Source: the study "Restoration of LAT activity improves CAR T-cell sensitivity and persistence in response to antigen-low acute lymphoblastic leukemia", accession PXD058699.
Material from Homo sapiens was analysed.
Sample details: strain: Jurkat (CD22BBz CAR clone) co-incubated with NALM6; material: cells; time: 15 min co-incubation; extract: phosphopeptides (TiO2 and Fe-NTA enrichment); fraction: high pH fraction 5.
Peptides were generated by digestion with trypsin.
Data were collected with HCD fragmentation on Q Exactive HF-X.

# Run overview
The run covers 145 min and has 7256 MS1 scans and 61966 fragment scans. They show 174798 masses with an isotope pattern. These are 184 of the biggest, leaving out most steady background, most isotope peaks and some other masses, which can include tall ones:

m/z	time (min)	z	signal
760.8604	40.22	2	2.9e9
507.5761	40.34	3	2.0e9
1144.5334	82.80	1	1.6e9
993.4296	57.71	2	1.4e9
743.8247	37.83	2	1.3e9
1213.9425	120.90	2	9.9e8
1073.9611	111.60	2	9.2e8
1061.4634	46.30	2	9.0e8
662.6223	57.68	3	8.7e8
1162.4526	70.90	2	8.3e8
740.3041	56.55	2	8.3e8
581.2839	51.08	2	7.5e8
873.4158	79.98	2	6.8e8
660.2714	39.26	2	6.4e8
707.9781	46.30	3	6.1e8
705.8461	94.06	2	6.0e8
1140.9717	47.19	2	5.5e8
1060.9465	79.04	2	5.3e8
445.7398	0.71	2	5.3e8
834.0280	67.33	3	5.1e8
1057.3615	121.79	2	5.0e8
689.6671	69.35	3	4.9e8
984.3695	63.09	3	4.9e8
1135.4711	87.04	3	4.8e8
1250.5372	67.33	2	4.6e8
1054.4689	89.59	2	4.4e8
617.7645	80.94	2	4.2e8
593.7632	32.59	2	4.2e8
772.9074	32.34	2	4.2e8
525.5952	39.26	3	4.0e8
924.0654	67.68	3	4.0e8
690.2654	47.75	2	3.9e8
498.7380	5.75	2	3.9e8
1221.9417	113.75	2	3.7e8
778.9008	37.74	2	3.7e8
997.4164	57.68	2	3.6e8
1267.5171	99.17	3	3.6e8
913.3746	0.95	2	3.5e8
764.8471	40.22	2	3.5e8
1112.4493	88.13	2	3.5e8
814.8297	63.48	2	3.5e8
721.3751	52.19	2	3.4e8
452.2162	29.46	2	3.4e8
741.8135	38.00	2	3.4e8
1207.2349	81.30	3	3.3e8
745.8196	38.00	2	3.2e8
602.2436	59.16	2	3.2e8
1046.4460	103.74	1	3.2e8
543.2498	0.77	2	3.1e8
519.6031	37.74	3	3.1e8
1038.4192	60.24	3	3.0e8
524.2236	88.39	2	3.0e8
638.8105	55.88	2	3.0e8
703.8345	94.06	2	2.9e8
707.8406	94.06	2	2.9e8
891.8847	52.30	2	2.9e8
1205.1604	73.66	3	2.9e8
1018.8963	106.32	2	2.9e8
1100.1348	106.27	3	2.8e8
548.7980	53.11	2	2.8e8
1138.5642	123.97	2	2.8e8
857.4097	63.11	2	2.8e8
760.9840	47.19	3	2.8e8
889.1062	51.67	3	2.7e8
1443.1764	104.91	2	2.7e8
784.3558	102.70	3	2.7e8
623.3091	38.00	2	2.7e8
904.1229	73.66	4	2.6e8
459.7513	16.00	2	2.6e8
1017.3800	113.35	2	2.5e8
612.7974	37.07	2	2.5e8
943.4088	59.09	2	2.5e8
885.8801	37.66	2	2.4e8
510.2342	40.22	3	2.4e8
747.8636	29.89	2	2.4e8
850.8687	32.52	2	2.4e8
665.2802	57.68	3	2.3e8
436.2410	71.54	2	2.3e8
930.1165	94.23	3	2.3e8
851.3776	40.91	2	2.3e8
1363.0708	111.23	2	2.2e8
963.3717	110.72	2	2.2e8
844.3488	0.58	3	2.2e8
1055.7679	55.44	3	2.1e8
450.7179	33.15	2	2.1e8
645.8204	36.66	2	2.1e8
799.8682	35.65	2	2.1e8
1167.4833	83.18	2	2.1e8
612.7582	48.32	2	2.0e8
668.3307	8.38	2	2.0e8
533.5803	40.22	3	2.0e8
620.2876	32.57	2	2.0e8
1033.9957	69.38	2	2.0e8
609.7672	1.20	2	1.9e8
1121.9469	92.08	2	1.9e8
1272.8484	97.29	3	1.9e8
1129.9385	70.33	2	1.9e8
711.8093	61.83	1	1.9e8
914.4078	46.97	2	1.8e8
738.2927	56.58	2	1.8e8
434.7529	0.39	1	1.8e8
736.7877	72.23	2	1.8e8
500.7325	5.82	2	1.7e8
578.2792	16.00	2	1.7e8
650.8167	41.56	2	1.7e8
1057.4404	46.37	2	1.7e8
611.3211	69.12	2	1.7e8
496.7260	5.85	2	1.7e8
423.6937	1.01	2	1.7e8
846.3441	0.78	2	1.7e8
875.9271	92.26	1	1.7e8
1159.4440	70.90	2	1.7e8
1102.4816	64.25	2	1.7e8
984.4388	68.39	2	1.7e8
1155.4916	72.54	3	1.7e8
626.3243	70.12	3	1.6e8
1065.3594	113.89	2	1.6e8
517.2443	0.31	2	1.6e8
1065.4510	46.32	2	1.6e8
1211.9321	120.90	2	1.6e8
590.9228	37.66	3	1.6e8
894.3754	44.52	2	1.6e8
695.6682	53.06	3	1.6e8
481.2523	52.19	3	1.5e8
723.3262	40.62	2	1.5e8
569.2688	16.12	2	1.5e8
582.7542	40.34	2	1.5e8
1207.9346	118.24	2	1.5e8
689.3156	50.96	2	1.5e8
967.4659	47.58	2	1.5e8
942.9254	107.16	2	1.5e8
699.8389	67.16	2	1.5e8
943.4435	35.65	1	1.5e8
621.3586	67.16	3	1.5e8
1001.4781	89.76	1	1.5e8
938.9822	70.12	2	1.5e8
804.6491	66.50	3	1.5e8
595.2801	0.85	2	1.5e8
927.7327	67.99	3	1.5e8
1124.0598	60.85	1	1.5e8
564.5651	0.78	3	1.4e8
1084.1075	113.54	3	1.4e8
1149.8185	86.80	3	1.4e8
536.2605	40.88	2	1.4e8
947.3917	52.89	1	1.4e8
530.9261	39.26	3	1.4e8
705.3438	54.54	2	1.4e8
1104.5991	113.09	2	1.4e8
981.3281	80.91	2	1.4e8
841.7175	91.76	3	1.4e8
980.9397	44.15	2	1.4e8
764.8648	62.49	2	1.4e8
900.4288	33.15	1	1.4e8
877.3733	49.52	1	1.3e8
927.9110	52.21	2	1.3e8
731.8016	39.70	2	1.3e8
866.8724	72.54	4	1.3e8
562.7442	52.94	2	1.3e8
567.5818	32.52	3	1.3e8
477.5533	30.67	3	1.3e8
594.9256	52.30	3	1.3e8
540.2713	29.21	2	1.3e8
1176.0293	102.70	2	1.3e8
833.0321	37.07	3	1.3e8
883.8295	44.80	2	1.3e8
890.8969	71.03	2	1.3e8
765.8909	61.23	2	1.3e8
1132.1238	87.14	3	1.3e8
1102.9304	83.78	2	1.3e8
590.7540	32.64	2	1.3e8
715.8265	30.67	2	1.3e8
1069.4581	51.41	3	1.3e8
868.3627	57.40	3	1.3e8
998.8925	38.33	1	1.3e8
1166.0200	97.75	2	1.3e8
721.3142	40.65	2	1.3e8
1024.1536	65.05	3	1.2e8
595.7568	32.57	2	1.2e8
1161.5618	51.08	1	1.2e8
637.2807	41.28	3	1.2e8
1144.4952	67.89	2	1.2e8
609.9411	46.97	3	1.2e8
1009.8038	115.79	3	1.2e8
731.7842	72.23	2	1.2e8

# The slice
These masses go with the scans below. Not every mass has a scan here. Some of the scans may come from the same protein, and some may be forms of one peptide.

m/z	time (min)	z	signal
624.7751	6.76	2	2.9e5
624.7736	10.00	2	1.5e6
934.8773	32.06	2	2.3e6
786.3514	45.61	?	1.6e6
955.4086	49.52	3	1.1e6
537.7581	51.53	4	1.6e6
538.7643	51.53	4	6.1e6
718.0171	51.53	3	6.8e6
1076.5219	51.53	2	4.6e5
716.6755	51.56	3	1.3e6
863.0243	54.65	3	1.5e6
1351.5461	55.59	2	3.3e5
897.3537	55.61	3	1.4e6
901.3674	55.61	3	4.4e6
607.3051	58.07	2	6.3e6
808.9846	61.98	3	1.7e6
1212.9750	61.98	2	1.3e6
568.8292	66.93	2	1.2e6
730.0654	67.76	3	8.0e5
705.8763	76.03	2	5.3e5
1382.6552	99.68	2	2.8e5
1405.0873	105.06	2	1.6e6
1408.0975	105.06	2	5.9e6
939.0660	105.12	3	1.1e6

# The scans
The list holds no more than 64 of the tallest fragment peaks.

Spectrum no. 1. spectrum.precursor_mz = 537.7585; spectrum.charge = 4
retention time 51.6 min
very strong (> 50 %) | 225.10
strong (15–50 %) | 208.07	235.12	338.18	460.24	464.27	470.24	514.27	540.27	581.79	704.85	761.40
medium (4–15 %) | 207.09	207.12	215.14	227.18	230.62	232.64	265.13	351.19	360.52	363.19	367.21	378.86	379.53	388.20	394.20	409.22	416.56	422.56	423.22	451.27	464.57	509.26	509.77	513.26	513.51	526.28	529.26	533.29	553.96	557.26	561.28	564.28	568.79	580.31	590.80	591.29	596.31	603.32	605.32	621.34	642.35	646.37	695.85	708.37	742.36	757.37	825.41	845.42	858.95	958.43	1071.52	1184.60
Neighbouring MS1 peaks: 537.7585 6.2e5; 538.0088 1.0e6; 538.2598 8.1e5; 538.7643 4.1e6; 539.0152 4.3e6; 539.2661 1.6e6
Plausible peptides:
1. SHILEQHPHTLDLS[+79.9663]PSEK - confident, 99%
Protein: Spindlin interactor and repressor of chromatin-binding protein (SPINDOC, Q9BUA3)
Explained peaks:
y3	363.19
y4	460.24
y4(2+)	230.62
b2	225.10
b3	338.18
b4	451.27
b5	580.31
b6	708.37
b7	845.42
b7(2+)	423.22
b9(2+)	540.27
b9(3+)	360.52
b10(2+)	590.80
b10(3+)	394.20
b12(2+)	704.85
b12(3+)	470.24
b13(2+)	761.40
y5-H3PO4	529.26
y5-H3PO4(2+)	265.13
y6-H3PO4	642.35
y7-H3PO4	757.37
y11-H3PO4(2+)	603.32
b2-H2O	207.09
b10-H2O(2+)	581.79
b12-H2O(2+)	695.85
p-H3PO4(4+)	513.26
int. HP-CO	207.12
int. TL	215.14
int. IL	227.18
int. HP	235.12
int. PHTLD	564.28
p-H3PO4(4+) iso1	513.51

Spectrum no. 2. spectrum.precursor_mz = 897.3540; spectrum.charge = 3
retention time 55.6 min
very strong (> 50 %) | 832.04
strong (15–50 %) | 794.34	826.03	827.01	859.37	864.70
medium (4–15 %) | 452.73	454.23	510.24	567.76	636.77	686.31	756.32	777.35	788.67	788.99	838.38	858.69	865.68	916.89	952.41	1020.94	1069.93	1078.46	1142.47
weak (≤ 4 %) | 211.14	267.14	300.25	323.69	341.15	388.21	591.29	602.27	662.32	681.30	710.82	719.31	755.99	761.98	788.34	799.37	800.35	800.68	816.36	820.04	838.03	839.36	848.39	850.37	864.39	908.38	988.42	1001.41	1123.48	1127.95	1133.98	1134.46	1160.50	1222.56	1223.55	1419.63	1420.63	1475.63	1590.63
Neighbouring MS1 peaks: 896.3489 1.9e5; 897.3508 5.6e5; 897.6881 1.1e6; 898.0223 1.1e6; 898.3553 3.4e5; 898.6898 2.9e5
Plausible peptides:
1. LPQDHADSC[+57.0215]VVS[+79.9663]S[+79.9663]DDEELSRDR - confident, 99%
Protein: E3 ubiquitin-protein ligase RNF4 (RNF4, P78317)
Explained peaks:
y4(2+)	267.14
y5(2+)	323.69
y6(2+)	388.21
y7(2+)	452.73
y8(2+)	510.24
y9(2+)	567.76
b2	211.14
b4	454.23
b5	591.29
b6	662.32
b7	777.35
b8	864.39
b10	1123.48
b11	1222.56
y10-H3PO4(2+)	602.27
y15-H3PO4(2+)	908.38
y17-H3PO4(2+)	1001.41
y18-H3PO4(2+)	1069.93
p-H3PO4(3+)	864.70
int. PQD	341.15
b11 iso1	1223.55

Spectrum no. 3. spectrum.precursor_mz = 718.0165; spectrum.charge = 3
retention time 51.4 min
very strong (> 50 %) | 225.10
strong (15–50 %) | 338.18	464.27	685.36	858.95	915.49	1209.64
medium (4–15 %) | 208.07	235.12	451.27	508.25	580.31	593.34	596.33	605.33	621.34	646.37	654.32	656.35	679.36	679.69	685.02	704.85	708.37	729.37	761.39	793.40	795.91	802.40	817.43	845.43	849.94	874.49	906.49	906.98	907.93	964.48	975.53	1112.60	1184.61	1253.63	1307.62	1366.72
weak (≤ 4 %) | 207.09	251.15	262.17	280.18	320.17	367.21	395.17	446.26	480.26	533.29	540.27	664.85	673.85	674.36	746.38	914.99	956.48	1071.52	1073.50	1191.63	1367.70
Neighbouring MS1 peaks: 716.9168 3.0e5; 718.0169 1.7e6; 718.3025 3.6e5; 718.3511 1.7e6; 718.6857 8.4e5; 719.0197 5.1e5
Compared with scan 1, the neutral mass is about 4.02 Da heavier. Shared peaks include scan 1's b3, b4, b5, b6, b7, b9(2+), b12(2+) and b13(2+). Shifted by that mass: that scan's y3 to 367.21, y4 to 464.27.
Plausible peptides:
1. SHILEQHPHTLDLS[+79.9663]PSEK[+4.0251] - confident, 99%
Protein: Spindlin interactor and repressor of chromatin-binding protein (SPINDOC, Q9BUA3)
Explained peaks:
y2	280.18
y3	367.21
y4	464.27
y9	1073.50
y11	1307.62
y11(2+)	654.32
y15(2+)	907.93
y16(2+)	964.48
b2	225.10
b3	338.18
b4	451.27
b5	580.31
b6	708.37
b7	845.43
b9(2+)	540.27
b12(2+)	704.85
b13(2+)	761.39
y2-H2O	262.17
y4-H2O	446.26
y5-H3PO4	533.29
y6-H3PO4	646.37
y8-H3PO4	874.49
y9-H3PO4	975.53
y10-H3PO4	1112.60
y11-H3PO4	1209.64
y11-H3PO4(2+)	605.33
y12-H3PO4(2+)	673.85
y14-H3PO4(2+)	802.40
y15-H3PO4(2+)	858.95
y16-H3PO4(2+)	915.49
b2-H2O	207.09
b3-H2O	320.17
b14-H3PO4(2+)	795.91
a7	817.43
p-H3PO4(3+)	685.36
int. HP	235.12
int. HI	251.15
int. EQH	395.17
int. LEQH	508.25
y12-H3PO4(2+) iso1	674.36

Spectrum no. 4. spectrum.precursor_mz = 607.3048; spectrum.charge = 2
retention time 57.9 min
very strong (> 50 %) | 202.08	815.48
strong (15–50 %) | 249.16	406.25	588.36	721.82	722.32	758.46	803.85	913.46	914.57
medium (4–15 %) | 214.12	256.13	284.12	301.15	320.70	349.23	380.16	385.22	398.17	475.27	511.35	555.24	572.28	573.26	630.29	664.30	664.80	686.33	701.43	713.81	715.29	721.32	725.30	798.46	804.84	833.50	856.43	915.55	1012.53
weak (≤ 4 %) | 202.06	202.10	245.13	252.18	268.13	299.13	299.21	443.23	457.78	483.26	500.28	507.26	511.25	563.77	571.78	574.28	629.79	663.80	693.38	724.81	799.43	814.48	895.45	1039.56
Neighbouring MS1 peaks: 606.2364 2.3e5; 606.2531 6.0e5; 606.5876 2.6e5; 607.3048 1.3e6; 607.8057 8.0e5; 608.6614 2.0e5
Plausible peptides:
1. SNVGGLLS[+79.9663]PQR[+6.0201] - confident, 99%
Protein: Protein phosphatase EYA3 (EYA3, Q99504)
Explained peaks:
y3	406.25
y4	573.26
y5	686.33
y6	799.43
y7	856.43
y8	913.46
y9	1012.53
b2	202.08
b3	301.15
y4-H3PO4	475.27
y4-H2O	555.24
y5-H3PO4	588.36
y6-H3PO4	701.43
y7-H3PO4	758.46
y8-H3PO4	815.48
y8-H2O	895.45
y9-H3PO4(2+)	457.78
b3-NH3	284.12
b5-NH3	398.17
b6-NH3	511.25
int. NV	214.12

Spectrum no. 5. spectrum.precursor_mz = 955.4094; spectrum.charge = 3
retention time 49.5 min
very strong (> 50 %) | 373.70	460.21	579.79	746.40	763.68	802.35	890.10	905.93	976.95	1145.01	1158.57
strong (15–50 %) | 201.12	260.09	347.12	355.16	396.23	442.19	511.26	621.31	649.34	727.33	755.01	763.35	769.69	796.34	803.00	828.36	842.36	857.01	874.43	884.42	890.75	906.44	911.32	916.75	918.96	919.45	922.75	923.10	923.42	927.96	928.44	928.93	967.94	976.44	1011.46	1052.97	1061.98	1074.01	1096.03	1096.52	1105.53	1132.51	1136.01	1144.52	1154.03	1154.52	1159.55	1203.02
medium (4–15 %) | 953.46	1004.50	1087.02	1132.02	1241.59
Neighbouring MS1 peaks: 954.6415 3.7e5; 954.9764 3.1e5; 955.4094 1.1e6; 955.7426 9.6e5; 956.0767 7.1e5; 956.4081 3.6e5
Plausible peptides:
1. LSSGDPSTS[+79.9663]PSLSQTT[+79.9663]PSK[+4.0251]DTDDQSR[+6.0201] - leaning, 80%
2. LSSGDPSTS[+79.9663]PSLS[+79.9663]QTTPSK[+4.0251]DTDDQSR[+6.0201] - doubtful, 5%
Protein: Protein phosphatase EYA3 (EYA3, Q99504)
Explained peaks for the leading candidate:
y3	396.23
y4	511.26
y6	727.33
y7	842.36
y10	1158.57
y10(2+)	579.79
y14(2+)	828.36
y17(2+)	976.95
y21(2+)	1203.02
b2	201.12
b5	460.21
y6-H2O(2+)	355.16
y11-H3PO4	1241.59
y11-H3PO4(2+)	621.31
y17-H3PO4(2+)	927.96
y17-H2O(2+)	967.94
y18-H3PO4(2+)	1011.46
y19-H3PO4(2+)	1061.98
y21-H3PO4(2+)	1154.03
b5-H2O	442.19
p-H3PO4(3+)	922.75
int. SGD	260.09
int. SSGD	347.12

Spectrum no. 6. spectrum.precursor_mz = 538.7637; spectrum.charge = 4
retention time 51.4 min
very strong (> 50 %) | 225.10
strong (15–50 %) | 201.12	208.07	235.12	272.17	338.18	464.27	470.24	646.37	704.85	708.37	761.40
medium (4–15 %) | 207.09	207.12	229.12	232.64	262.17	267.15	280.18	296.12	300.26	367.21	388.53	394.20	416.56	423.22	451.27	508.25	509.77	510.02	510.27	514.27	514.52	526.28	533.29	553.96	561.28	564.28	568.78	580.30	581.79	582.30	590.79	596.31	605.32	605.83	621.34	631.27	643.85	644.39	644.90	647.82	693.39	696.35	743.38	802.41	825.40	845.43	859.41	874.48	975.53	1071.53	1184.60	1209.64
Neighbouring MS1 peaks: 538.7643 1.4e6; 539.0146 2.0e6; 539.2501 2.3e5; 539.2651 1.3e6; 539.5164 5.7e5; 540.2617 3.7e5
The same neutral mass as scan 3, in a different charge state and at about the same time. Shared peaks include scan 3's b5, b6, b7, b12(2+), b13(2+), y2, y3 and y4.
Plausible peptides:
1. SHILEQHPHTLDLS[+79.9663]PSEK[+4.0251] - confident, 99%
Protein: Spindlin interactor and repressor of chromatin-binding protein (SPINDOC, Q9BUA3)
Explained peaks:
y2	280.18
y3	367.21
y4	464.27
y4(2+)	232.64
y5	631.27
b2	225.10
b3	338.18
b4	451.27
b5	580.30
b6	708.37
b7	845.43
b7(2+)	423.22
b10(2+)	590.79
b10(3+)	394.20
b12(2+)	704.85
b12(3+)	470.24
b13(2+)	761.40
y2-H2O	262.17
y5-H3PO4	533.29
y5-H3PO4(2+)	267.15
y6-H3PO4	646.37
y8-H3PO4	874.48
y9-H3PO4	975.53
y11-H3PO4	1209.64
y11-H3PO4(2+)	605.32
y14-H3PO4(2+)	802.41
b2-H2O	207.09
b10-H2O(2+)	581.79
b12-NH3(2+)	696.35
p-H3PO4(4+)	514.27
int. LD-CO	201.12
int. HP-CO	207.12
int. LD	229.12
int. HP	235.12
int. LEQH	508.25
int. PHTLD	564.28
p-H3PO4(4+) iso1	514.52
b10-H2O(2+) iso1	582.30

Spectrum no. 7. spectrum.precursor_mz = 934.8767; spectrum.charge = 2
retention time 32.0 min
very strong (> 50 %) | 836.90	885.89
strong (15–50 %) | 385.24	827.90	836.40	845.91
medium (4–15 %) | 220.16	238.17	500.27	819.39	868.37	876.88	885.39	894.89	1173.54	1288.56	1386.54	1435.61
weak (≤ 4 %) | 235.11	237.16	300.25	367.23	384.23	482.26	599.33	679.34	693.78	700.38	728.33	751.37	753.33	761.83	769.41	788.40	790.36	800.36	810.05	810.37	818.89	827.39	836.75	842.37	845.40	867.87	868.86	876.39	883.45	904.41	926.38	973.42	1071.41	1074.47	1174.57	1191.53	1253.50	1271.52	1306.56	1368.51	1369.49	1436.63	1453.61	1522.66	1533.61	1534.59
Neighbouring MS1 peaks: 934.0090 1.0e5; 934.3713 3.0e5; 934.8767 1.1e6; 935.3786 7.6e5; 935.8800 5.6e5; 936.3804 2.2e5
Plausible peptides:
1. GNGSGGS[+79.9663]R[+6.0201]ENS[+79.9663]TVDFSK[+4.0251] - leaning, 80%
2. GNGS[+79.9663]GGSR[+6.0201]ENS[+79.9663]TVDFSK[+4.0251] - doubtful, 20%
Protein: Sodium bicarbonate cotransporter 3 (SLC4A7, Q9Y6M7)
Explained peaks for the leading candidate:
y2	238.17
y3	385.24
y4	500.27
y5	599.33
y6	700.38
b13	1369.49
y2-H2O	220.16
y3-H2O	367.23
y4-H2O	482.26
y7-H3PO4	769.41
y8-H3PO4	883.45
y13-H3PO4(2+)	728.33
y15-H3PO4(2+)	800.36
b10-H3PO4	904.41
b13-H3PO4	1271.52
b14-H3PO4	1386.54
b14-H3PO4(2+)	693.78
b15-H3PO4	1533.61
p-H3PO4(2+)	885.89

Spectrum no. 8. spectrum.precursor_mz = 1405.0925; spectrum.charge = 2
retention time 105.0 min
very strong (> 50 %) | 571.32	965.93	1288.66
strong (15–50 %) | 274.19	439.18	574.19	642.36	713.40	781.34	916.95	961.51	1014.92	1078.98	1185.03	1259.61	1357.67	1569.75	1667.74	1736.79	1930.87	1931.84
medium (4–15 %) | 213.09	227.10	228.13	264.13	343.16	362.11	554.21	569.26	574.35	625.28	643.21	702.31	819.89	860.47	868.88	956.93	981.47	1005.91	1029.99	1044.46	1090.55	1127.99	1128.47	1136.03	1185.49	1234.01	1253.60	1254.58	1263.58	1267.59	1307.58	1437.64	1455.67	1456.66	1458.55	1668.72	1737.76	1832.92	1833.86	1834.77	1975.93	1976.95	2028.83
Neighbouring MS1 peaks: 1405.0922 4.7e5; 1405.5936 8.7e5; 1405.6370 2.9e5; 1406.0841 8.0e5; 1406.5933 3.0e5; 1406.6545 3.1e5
Plausible peptides:
1. NLDPDPEPPS[+79.9663]PDS[+79.9663]PTETFAAPAEVR - confident, 99%
Protein: Spindlin interactor and repressor of chromatin-binding protein (SPINDOC, Q9BUA3)
Explained peaks:
y2	274.19
y5	571.32
y6	642.36
y7	713.40
y8	860.47
y9	961.51
y10	1090.55
y12	1288.66
y13	1455.67
y15	1667.74
y18	2028.83
y18(2+)	1014.92
y20(2+)	1127.99
y21(2+)	1185.49
y22(2+)	1234.01
b2	228.13
b3	343.16
b7	781.34
y13-H3PO4	1357.67
y13-H2O	1437.64
y15-H3PO4	1569.75
y16-H3PO4(2+)	868.88
y18-H3PO4	1930.87
y18-H3PO4(2+)	965.93
y18-H2O(2+)	1005.91
y20-H3PO4(2+)	1078.98
y22-H3PO4(2+)	1185.03
b10-H3PO4	1044.46
int. DP	213.09
int. PE	227.10
int. PPS[+79.9663]	362.11
int. PDPE	439.18
int. PPS[+79.9663]PD	574.19

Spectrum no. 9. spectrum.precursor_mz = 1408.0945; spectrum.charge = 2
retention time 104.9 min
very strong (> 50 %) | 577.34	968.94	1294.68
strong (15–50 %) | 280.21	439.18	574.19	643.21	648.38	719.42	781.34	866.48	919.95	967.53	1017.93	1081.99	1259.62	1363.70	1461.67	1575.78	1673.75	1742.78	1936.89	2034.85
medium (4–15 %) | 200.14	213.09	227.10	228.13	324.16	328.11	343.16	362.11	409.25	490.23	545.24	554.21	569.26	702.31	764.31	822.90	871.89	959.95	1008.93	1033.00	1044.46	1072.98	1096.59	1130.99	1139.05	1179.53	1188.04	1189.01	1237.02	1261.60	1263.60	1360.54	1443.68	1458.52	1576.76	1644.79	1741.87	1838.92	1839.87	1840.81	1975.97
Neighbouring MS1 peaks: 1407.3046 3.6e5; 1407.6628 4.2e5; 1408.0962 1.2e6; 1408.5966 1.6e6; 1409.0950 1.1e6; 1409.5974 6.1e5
Compared with scan 8, the neutral mass is about 6.00 Da heavier. Recurring here: scan 8's b2, b3 and b7. Shifted by that mass: that scan's y6 to 648.38, y7 to 719.42, y8 to 866.48, y9 to 967.53, y12 to 1294.68.
Plausible peptides:
1. NLDPDPEPPS[+79.9663]PDS[+79.9663]PTETFAAPAEVR[+6.0201] - confident, 99%
Protein: Spindlin interactor and repressor of chromatin-binding protein (SPINDOC, Q9BUA3)
Explained peaks:
y2	280.21
y3	409.25
y5	577.34
y6	648.38
y7	719.42
y8	866.48
y9	967.53
y12	1294.68
y13	1461.67
y15	1673.75
y18	2034.85
y18(2+)	1017.93
y20(2+)	1130.99
y22(2+)	1237.02
b2	228.13
b3	343.16
b7	781.34
y13-H3PO4	1363.70
y15-H3PO4	1575.78
y16-H3PO4	1742.78
y16-H3PO4(2+)	871.89
y18-H3PO4	1936.89
y18-H3PO4(2+)	968.94
y18-H2O(2+)	1008.93
y20-H3PO4(2+)	1081.99
y22-H3PO4(2+)	1188.04
b7-NH3	764.31
b10-H3PO4	1044.46
a2	200.14
int. DP	213.09
int. PE	227.10
int. PEP	324.16
int. DPD	328.11
int. PPS[+79.9663]	362.11
int. PDPE	439.18
int. PPS[+79.9663]PD	574.19

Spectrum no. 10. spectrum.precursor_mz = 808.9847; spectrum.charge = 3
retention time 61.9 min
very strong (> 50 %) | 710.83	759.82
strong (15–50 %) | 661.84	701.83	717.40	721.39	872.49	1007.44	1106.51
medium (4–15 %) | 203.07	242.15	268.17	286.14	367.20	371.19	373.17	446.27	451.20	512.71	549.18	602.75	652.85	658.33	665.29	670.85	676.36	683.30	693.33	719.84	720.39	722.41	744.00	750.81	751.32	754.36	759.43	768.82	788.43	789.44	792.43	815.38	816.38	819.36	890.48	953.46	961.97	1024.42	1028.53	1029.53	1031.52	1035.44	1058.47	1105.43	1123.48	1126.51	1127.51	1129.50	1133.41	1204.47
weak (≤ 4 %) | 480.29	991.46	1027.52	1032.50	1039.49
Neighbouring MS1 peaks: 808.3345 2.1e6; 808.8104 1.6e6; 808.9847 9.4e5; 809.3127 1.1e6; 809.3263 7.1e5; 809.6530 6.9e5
Plausible peptides:
1. LPQDHADSC[+57.0215]VVS[+79.9663]S[+79.9663]DDEELSR[+6.0201] - leaning, 65%
Protein: E3 ubiquitin-protein ligase RNF4 (RNF4, P78317), if the peptide is right
Explained peaks:
y2	268.17
y6	754.36
b9	1024.42
b9(2+)	512.71
b10	1123.48
y10-H3PO4	1204.47
y10-H3PO4(2+)	602.75

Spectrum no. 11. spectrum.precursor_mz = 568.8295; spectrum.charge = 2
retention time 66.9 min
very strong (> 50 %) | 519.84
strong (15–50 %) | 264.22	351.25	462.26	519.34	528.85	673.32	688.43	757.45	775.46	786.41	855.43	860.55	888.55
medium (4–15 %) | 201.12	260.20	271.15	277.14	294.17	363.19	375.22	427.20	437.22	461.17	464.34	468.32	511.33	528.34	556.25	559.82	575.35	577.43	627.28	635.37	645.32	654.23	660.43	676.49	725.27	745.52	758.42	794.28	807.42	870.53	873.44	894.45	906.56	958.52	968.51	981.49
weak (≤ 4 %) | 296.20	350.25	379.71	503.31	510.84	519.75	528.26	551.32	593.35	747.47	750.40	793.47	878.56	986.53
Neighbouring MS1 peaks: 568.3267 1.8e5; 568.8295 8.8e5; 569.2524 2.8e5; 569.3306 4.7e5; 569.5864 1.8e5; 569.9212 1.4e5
Plausible peptides:
1. MR[+6.0201]S[+79.9663]VLISLK[+4.0251] - confident, 99%
Protein: Clathrin light chain A (CLTA, P09496)
Explained peaks:
y2	264.22
y3	351.25
y4	464.34
y5	577.43
y6	676.49
y8(2+)	503.31
b2	294.17
b3	461.17
b5	673.32
b6	786.41
b7	873.44
b7(2+)	437.22
b8	986.53
y7-H3PO4	745.52
b2-NH3	277.14
b3-H3PO4	363.19
b4-H3PO4	462.26
b5-H3PO4	575.35
b6-H3PO4	688.43
b7-H3PO4	775.46
b7-H2O	855.43
b8-H3PO4	888.55
b8-H2O	968.51
a5	645.32
a8	958.52
p-H3PO4(2+)	519.84
p-H2O(2+)	559.82
int. IS	201.12

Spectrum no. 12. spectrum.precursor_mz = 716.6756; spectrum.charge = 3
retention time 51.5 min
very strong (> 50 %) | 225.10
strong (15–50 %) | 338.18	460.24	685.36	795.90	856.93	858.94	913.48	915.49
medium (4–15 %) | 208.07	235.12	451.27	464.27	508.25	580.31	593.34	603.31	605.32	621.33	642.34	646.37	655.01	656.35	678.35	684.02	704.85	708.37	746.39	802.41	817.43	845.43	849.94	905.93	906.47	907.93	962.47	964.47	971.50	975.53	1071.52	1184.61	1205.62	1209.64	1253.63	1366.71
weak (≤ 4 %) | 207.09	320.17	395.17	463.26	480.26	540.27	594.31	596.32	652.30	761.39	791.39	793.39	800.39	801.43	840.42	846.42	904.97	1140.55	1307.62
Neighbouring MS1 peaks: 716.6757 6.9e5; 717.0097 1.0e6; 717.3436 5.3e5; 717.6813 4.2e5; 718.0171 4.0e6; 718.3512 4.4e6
Same neutral mass as scan 1, at another charge and at about the same time. Shared peaks include that scan's b4, b5, b6, b7, b9(2+), b12(2+), b13(2+) and y4.
Plausible peptides:
1. SHILEQHPHTLDLS[+79.9663]PSEK - confident, 99%
Protein: Spindlin interactor and repressor of chromatin-binding protein (SPINDOC, Q9BUA3)
Explained peaks:
y4	460.24
y11(2+)	652.30
y15(2+)	905.93
y16(2+)	962.47
b2	225.10
b3	338.18
b4	451.27
b5	580.31
b6	708.37
b7	845.43
b9(2+)	540.27
b12(2+)	704.85
b13(2+)	761.39
y6-H3PO4	642.34
y9-H3PO4	971.50
y11-H3PO4	1205.62
y11-H3PO4(2+)	603.31
y14-H3PO4(2+)	800.39
y15-H3PO4(2+)	856.93
y16-H3PO4(2+)	913.48
b2-H2O	207.09
b3-H2O	320.17
b14-H3PO4(2+)	795.90
a7	817.43
p-H3PO4(3+)	684.02
int. HP	235.12
int. EQH	395.17
int. LEQH	508.25

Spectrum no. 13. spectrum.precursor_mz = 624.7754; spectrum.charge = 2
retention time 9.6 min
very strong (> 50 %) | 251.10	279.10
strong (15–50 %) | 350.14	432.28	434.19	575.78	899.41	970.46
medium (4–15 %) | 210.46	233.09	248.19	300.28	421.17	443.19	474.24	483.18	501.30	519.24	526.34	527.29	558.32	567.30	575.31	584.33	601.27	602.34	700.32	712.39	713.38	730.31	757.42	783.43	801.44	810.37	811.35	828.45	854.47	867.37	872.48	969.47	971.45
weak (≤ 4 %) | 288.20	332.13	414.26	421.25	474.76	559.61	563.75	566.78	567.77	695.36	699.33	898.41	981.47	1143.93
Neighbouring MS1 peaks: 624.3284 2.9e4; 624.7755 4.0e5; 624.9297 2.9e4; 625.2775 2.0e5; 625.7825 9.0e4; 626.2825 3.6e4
Plausible peptides:
1. DYAAQTS[+79.9663]PSPK[+4.0251] - fairly confident, 95%
Protein: ATP synthase F(1) complex subunit beta, mitochondrial (ATP5F1B, P06576)
Explained peaks:
y2	248.19
y4	432.28
y6	700.32
y8	899.41
y9	970.46
b2	279.10
b3	350.14
b4	421.17
y4-H2O	414.26
y5-H3PO4	501.30
y6-H3PO4	602.34
y7-H2O	810.37
y7-NH3	811.35
y8-H3PO4	801.44
y9-H3PO4	872.48
b3-H2O	332.13
a2	251.10
p-H3PO4(2+)	575.78

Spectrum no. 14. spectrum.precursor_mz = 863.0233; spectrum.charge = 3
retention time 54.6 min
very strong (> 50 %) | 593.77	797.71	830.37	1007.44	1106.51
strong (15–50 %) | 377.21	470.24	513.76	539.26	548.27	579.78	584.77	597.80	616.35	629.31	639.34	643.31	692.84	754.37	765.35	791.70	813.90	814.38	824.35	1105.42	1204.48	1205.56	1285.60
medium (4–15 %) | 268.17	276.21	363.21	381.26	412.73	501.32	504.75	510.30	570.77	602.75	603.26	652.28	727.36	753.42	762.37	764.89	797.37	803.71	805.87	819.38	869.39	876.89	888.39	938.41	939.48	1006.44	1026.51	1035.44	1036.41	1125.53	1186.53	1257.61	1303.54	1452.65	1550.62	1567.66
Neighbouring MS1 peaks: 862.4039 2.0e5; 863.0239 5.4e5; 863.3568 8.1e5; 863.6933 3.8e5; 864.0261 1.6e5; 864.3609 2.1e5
Plausible peptides:
1. R[+6.0201]LPQDHADSC[+57.0215]VVS[+79.9663]S[+79.9663]DDEELSR[+6.0201] - confident, 99%
Protein: E3 ubiquitin-protein ligase RNF4 (RNF4, P78317)
Explained peaks:
y2	268.17
y3	381.26
y4	510.30
y5	639.34
y6	754.37
y7	869.39
b2	276.21
b4	501.32
b5	616.35
b6	753.42
b6(2+)	377.21
b7(2+)	412.73
b8	939.48
b8(2+)	470.24
b9	1026.51
b9(2+)	513.76
b10	1186.53
b10(2+)	593.77
b11	1285.60
b11(2+)	643.31
b12(2+)	692.84
y8-H3PO4	938.41
y9-H3PO4	1105.42
y10-H3PO4	1204.48
y10-H3PO4(2+)	602.75
y11-H3PO4	1303.54
y11-H3PO4(2+)	652.28
y13-H3PO4	1550.62
b9-H2O(2+)	504.75
b10-H2O(2+)	584.77
b13-H3PO4(2+)	727.36
a11	1257.61
p-H3PO4(3+)	830.37

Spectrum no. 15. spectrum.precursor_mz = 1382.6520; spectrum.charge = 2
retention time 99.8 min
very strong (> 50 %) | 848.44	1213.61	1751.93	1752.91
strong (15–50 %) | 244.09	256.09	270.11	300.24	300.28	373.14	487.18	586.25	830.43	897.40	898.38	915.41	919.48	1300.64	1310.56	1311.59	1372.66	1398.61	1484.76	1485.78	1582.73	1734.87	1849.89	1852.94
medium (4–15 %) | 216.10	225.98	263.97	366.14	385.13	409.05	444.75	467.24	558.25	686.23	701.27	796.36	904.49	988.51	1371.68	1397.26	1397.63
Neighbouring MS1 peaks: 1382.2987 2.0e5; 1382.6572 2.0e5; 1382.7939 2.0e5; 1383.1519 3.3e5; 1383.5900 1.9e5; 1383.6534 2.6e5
Plausible peptides:
1. NEENVDLTPGILASPQS[+79.9663]APGNLDNSK[+4.0251] - confident, 99%
Protein: Sodium bicarbonate cotransporter 3 (SLC4A7, Q9Y6M7)
Explained peaks:
y4	467.24
y8	848.44
y9	919.48
y12	1311.59
y13	1398.61
y15	1582.73
y18	1849.89
b2	244.09
b3	373.14
b4	487.18
b5	586.25
b6	701.27
b8	915.41
y8-H2O	830.43
y10-H3PO4	988.51
y12-H3PO4	1213.61
y13-H3PO4	1300.64
y14-H3PO4	1371.68
y15-H3PO4	1484.76
y17-H2O	1734.87
y18-H3PO4	1751.93
b7-H2O	796.36
b8-H2O	897.40
b8-NH3	898.38
a2	216.10
a5	558.25

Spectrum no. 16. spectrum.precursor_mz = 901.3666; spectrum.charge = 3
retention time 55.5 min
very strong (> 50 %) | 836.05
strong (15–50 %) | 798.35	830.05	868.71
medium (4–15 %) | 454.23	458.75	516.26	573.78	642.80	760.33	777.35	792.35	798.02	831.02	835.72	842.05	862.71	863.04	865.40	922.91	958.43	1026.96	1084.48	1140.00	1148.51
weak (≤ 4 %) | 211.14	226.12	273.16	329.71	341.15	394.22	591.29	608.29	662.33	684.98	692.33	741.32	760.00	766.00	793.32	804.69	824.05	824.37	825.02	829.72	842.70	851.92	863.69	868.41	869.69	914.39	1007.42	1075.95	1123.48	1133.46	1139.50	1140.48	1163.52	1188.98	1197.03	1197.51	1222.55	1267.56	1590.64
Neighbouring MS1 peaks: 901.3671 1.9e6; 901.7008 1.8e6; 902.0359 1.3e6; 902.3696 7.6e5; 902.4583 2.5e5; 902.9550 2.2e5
Against scan 2, the neutral mass is about 12.04 Da heavier. Recurring here: that scan's b2, b4, b5, b6, b7, b10 and b11. Shifted by that mass, divided by the ion's charge: scan 2's y4(2+) to 273.16, y5(2+) to 329.71, y6(2+) to 394.22, y7(2+) to 458.75, y8(2+) to 516.26.
Plausible peptides:
1. LPQDHADSC[+57.0215]VVS[+79.9663]S[+79.9663]DDEELSR[+6.0201]DR[+6.0201] - confident, 99%
Protein: E3 ubiquitin-protein ligase RNF4 (RNF4, P78317)
Explained peaks:
y4(2+)	273.16
y5(2+)	329.71
y6(2+)	394.22
y7(2+)	458.75
y8(2+)	516.26
y9(2+)	573.78
b2	211.14
b4	454.23
b5	591.29
b6	662.33
b7	777.35
b10	1123.48
b11	1222.55
y10-H3PO4(2+)	608.29
y12-H3PO4(2+)	741.32
y15-H3PO4(2+)	914.39
y17-H3PO4(2+)	1007.42
y18-H3PO4(2+)	1075.95
y19-H3PO4(2+)	1133.46
b7-NH3	760.33
p-H3PO4(3+)	868.71
int. PQD	341.15

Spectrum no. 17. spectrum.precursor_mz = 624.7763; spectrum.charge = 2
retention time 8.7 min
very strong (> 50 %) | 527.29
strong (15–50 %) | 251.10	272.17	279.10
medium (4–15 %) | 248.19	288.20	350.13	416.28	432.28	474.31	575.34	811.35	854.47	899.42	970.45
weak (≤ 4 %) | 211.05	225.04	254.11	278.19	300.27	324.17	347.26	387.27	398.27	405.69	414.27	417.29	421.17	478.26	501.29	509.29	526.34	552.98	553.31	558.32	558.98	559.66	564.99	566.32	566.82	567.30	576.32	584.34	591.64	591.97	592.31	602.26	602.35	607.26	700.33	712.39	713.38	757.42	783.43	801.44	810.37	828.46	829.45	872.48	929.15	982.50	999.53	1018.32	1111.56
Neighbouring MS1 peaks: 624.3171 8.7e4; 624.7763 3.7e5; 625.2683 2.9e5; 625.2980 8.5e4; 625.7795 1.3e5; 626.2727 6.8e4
The same precursor as scan 13. The peaks in common include scan 13's b2, b3, b4, y2, y4, y6, y8 and y9.
Plausible peptides:
1. DYAAQTS[+79.9663]PSPK[+4.0251] - fairly confident, 90%
2. DYAAQT[+79.9663]SPSPK[+4.0251] - doubtful, 5%
Protein: ATP synthase F(1) complex subunit beta, mitochondrial (ATP5F1B, P06576)
Explained peaks for the leading candidate:
y2	248.19
y4	432.28
y6	700.33
y8	899.42
y9	970.45
b2	279.10
b3	350.13
b4	421.17
y4-H2O	414.27
y5-H3PO4	501.29
y6-H3PO4	602.35
y7-H2O	810.37
y7-NH3	811.35
y7-H2O(2+)	405.69
y8-H3PO4	801.44
y9-H3PO4	872.48
a2	251.10

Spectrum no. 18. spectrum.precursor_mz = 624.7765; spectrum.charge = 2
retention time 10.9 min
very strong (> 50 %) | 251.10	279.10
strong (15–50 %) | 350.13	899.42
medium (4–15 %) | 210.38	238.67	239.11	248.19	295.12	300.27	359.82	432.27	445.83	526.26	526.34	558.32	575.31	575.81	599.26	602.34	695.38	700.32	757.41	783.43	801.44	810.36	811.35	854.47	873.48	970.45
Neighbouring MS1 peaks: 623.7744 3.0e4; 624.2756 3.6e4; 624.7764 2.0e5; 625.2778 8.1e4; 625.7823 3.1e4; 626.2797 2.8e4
The same precursor as scan 17, but 2 min later. Shared peaks include scan 17's b2, b3, y2, y4, y6, y8 and y9.
Plausible peptides:
1. DYAAQTS[+79.9663]PSPK[+4.0251] - fairly confident, 95%
Protein: ATP synthase F(1) complex subunit beta, mitochondrial (ATP5F1B, P06576)
Explained peaks:
y2	248.19
y4	432.27
y6	700.32
y8	899.42
y9	970.45
b2	279.10
b3	350.13
y6-H3PO4	602.34
y7-H2O	810.36
y7-NH3	811.35
y8-H3PO4	801.44
a2	251.10

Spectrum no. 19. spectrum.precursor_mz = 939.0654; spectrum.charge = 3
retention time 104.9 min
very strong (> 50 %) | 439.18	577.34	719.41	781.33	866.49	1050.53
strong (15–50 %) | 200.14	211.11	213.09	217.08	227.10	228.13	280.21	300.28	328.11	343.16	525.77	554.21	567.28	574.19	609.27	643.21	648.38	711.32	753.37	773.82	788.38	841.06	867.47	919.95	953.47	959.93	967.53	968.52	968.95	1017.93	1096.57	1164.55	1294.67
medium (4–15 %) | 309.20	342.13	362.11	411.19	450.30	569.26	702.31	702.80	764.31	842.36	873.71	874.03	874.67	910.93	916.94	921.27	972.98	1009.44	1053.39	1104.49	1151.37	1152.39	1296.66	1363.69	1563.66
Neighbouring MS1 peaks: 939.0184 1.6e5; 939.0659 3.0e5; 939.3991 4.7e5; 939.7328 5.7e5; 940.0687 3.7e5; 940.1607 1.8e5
Same neutral mass as scan 9, at another charge and at about the same time. The peaks in common include scan 9's y2, y5, y6, y7, y8, y9, y12 and y18(2+).
Plausible peptides:
1. NLDPDPEPPS[+79.9663]PDS[+79.9663]PTETFAAPAEVR[+6.0201] - confident, 99%
Protein: Spindlin interactor and repressor of chromatin-binding protein (SPINDOC, Q9BUA3)
Explained peaks:
y2	280.21
y5	577.34
y6	648.38
y7	719.41
y8	866.49
y9	967.53
y10	1096.57
y12	1294.67
y18(2+)	1017.93
b2	228.13
b3	343.16
b7	781.33
y13-H3PO4	1363.69
y15-H3PO4(2+)	788.38
y18-H3PO4(2+)	968.95
b2-NH3	211.11
b7-NH3	764.31
a2	200.14
int. DP	213.09
int. PE	227.10
int. DPD	328.11
int. DPE	342.13
int. PPS[+79.9663]	362.11
int. PDPE	439.18
int. PPS[+79.9663]PD	574.19

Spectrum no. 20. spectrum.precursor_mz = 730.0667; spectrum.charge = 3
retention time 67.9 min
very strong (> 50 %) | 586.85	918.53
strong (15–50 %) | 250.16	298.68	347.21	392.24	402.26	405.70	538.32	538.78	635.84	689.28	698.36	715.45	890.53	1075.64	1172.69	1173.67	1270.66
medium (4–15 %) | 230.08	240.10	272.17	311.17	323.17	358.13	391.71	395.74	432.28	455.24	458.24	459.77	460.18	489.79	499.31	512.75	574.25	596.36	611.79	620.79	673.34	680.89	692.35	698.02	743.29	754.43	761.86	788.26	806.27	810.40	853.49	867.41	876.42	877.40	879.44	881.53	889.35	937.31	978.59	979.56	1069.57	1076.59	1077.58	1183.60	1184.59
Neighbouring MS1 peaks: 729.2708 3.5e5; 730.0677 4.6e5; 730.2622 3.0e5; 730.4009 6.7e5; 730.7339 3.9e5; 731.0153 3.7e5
Plausible peptides:
1. R[+6.0201]APAPPPPQPPPPS[+79.9663]PLIPNR[+6.0201] - confident, 99%
Protein: Protein cordon-bleu (COBL, O75128)
Explained peaks:
y3	392.24
y6	715.45
y9(2+)	538.78
y11	1270.66
y11(2+)	635.84
b4	402.26
b5	499.31
b5(2+)	250.16
b6	596.36
b6(2+)	298.68
b7(2+)	347.21
b8(2+)	395.74
b9	918.53
b9(2+)	459.77
y8-H3PO4	881.53
y9-H3PO4	978.59
y9-H3PO4(2+)	489.79
y10-H3PO4	1075.64
y10-H3PO4(2+)	538.32
y11-H3PO4	1172.69
y11-H3PO4(2+)	586.85
a9	890.53
int. PPQ	323.17

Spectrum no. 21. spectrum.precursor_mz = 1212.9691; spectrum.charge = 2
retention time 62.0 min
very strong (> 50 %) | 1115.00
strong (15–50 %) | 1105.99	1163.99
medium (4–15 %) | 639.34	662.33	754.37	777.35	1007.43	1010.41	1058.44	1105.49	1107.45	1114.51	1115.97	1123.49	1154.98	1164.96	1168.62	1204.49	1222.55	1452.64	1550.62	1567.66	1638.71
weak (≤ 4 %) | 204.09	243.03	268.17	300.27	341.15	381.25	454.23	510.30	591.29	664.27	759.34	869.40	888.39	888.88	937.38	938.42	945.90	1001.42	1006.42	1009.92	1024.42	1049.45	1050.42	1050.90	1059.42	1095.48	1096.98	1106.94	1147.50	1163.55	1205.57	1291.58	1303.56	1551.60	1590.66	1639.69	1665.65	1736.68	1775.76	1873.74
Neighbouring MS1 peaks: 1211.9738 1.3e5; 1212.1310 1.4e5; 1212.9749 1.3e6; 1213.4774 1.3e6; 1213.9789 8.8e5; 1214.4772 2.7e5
Against scan 14, this peptide measures about 162.12 Da lighter. Recurring here: scan 14's y2, y3, y4, y5, y6 and y7. Moved by the same mass: scan 14's b5 to 454.23 (b4 here), b6 to 591.29 (b5 here), b8 to 777.35 (b7 here), b10 to 1024.42 (b9 here), b11 to 1123.49 (b10 here).
Plausible peptides:
1. LPQDHADSC[+57.0215]VVS[+79.9663]S[+79.9663]DDEELSR[+6.0201] - confident, 99%
Protein: E3 ubiquitin-protein ligase RNF4 (RNF4, P78317)
Explained peaks:
y2	268.17
y3	381.25
y4	510.30
y5	639.34
y6	754.37
y7	869.40
b4	454.23
b5	591.29
b6	662.33
b7	777.35
b9	1024.42
b10	1123.49
b11	1222.55
y8-H3PO4	938.42
y10-H3PO4	1204.49
y11-H3PO4	1303.56
y13-H3PO4	1550.62
y14-H3PO4	1665.65
y15-H3PO4	1736.68
y16-H3PO4	1873.74
y16-H3PO4(2+)	937.38
y19-H3PO4(2+)	1107.45
b7-H2O	759.34
b9-H2O	1006.42
b10-H2O	1105.49
b12-H3PO4	1291.58
p-H3PO4(2+)	1163.99
int. PQD	341.15
int. PQDHAD	664.27

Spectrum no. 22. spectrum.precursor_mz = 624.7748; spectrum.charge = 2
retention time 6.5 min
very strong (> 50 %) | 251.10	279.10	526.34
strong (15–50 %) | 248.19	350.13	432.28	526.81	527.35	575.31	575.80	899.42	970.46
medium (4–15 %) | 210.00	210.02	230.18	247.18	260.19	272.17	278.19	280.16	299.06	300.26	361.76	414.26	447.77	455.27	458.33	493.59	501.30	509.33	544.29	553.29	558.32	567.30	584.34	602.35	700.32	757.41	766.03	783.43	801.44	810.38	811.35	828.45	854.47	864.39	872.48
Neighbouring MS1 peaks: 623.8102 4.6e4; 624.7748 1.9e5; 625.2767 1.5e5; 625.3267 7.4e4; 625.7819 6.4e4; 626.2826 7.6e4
Same precursor as scan 13, but 3 min earlier. The peaks in common include that scan's b2, b3, y2, y4, y6, y8 and y9.
Plausible peptides:
1. DYAAQTS[+79.9663]PSPK[+4.0251] - fairly confident, 95%
Protein: ATP synthase F(1) complex subunit beta, mitochondrial (ATP5F1B, P06576)
Explained peaks:
y2	248.19
y4	432.28
y6	700.32
y8	899.42
y9	970.46
b2	279.10
b3	350.13
y2-H2O	230.18
y4-H2O	414.26
y5-H3PO4	501.30
y6-H3PO4	602.35
y7-H2O	810.38
y7-NH3	811.35
y8-H3PO4	801.44
y9-H3PO4	872.48
a2	251.10

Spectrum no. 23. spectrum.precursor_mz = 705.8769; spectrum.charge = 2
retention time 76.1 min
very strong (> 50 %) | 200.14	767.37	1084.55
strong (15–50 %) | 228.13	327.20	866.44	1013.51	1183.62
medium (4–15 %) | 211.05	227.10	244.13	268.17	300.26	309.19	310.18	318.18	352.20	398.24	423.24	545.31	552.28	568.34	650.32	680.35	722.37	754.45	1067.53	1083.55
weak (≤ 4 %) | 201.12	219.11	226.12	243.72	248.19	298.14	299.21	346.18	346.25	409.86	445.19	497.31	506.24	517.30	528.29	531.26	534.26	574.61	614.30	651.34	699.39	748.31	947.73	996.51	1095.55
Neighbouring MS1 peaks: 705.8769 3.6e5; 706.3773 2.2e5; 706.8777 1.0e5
Plausible peptides:
1. NLVAFVSQEAGNR[+6.0201] - confident, 99%
Protein: Proteasome assembly chaperone 3 (PSMG3, Q9BT73)
Explained peaks:
y3	352.20
y4	423.24
y5	552.28
y6	680.35
y7	767.37
y8	866.44
y9	1013.51
y10	1084.55
y11	1183.62
b2	228.13
b3	327.20
b4	398.24
b5	545.31
y10-NH3	1067.53
b3-H2O	309.19
b3-NH3	310.18
b5-NH3	528.29
a2	200.14
a3	299.21
int. AF	219.11
int. VAF	318.18

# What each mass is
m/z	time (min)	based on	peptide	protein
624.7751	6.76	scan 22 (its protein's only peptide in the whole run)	DYAAQTS[+79.9663]PSPK[+4.0251]	ATP5F1B (rests on one peptide)
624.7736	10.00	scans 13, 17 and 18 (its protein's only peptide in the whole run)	DYAAQTS[+79.9663]PSPK[+4.0251]	ATP5F1B (rests on one peptide)
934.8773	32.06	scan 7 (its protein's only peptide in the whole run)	GNGSGGS[+79.9663]R[+6.0201]ENS[+79.9663]TVDFSK[+4.0251] (site uncertain)	SLC4A7 (rests on one peptide)
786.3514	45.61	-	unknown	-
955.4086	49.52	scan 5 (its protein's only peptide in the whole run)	LSSGDPSTS[+79.9663]PSLSQTT[+79.9663]PSK[+4.0251]DTDDQSR[+6.0201] (site uncertain)	EYA3 (rests on one peptide)
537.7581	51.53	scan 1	SHILEQHPHTLDLS[+79.9663]PSEK	SPINDOC
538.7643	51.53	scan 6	SHILEQHPHTLDLS[+79.9663]PSEK[+4.0251]	SPINDOC
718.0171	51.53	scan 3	SHILEQHPHTLDLS[+79.9663]PSEK[+4.0251]	SPINDOC
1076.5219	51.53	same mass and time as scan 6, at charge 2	SHILEQHPHTLDLS[+79.9663]PSEK[+4.0251]	SPINDOC
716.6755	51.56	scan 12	SHILEQHPHTLDLS[+79.9663]PSEK	SPINDOC
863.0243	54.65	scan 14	R[+6.0201]LPQDHADSC[+57.0215]VVS[+79.9663]S[+79.9663]DDEELSR[+6.0201]	RNF4
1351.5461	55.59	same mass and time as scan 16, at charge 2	LPQDHADSC[+57.0215]VVS[+79.9663]S[+79.9663]DDEELSR[+6.0201]DR[+6.0201]	RNF4
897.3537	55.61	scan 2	LPQDHADSC[+57.0215]VVS[+79.9663]S[+79.9663]DDEELSRDR	RNF4
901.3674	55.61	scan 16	LPQDHADSC[+57.0215]VVS[+79.9663]S[+79.9663]DDEELSR[+6.0201]DR[+6.0201]	RNF4
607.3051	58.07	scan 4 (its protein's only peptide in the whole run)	SNVGGLLS[+79.9663]PQR[+6.0201]	EYA3 (rests on one peptide)
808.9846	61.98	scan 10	LPQDHADSC[+57.0215]VVS[+79.9663]S[+79.9663]DDEELSR[+6.0201] (uncertain)	RNF4, if the peptide is right
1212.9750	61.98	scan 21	LPQDHADSC[+57.0215]VVS[+79.9663]S[+79.9663]DDEELSR[+6.0201]	RNF4
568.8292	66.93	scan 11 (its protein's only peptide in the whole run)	MR[+6.0201]S[+79.9663]VLISLK[+4.0251]	CLTA (rests on one peptide)
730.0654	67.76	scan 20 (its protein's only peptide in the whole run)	R[+6.0201]APAPPPPQPPPPS[+79.9663]PLIPNR[+6.0201]	COBL (rests on one peptide)
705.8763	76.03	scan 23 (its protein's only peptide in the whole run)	NLVAFVSQEAGNR[+6.0201]	PSMG3 (rests on one peptide)
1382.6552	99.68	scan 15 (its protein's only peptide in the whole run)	NEENVDLTPGILASPQS[+79.9663]APGNLDNSK[+4.0251]	SLC4A7 (rests on one peptide)
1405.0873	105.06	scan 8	NLDPDPEPPS[+79.9663]PDS[+79.9663]PTETFAAPAEVR	SPINDOC
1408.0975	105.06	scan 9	NLDPDPEPPS[+79.9663]PDS[+79.9663]PTETFAAPAEVR[+6.0201]	SPINDOC
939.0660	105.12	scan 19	NLDPDPEPPS[+79.9663]PDS[+79.9663]PTETFAAPAEVR[+6.0201]	SPINDOC

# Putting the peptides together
- Scans 1, 3, 6, 8, 9, 12 and 19: 2 peptides of Spindlin interactor and repressor of chromatin-binding protein (SPINDOC, Q9BUA3). These scans cover residues 108-125 and 239-263 of its 381 residues.
- Scans 2, 14, 16 and 21: 3 peptides of E3 ubiquitin-protein ligase RNF4 (RNF4, P78317). These scans cover residues 82-104 of its 190 residues. Scan 10 may belong here too.
- Scans 4 and 5: 2 peptides of Protein phosphatase EYA3 (EYA3, Q99504). These scans cover residues 254-279 and 431-441 of its 573 residues.
- Scans 7 and 15: 2 peptides of Sodium bicarbonate cotransporter 3 (SLC4A7, Q9Y6M7). These scans cover residues 366-391 and 397-413 of its 1214 residues.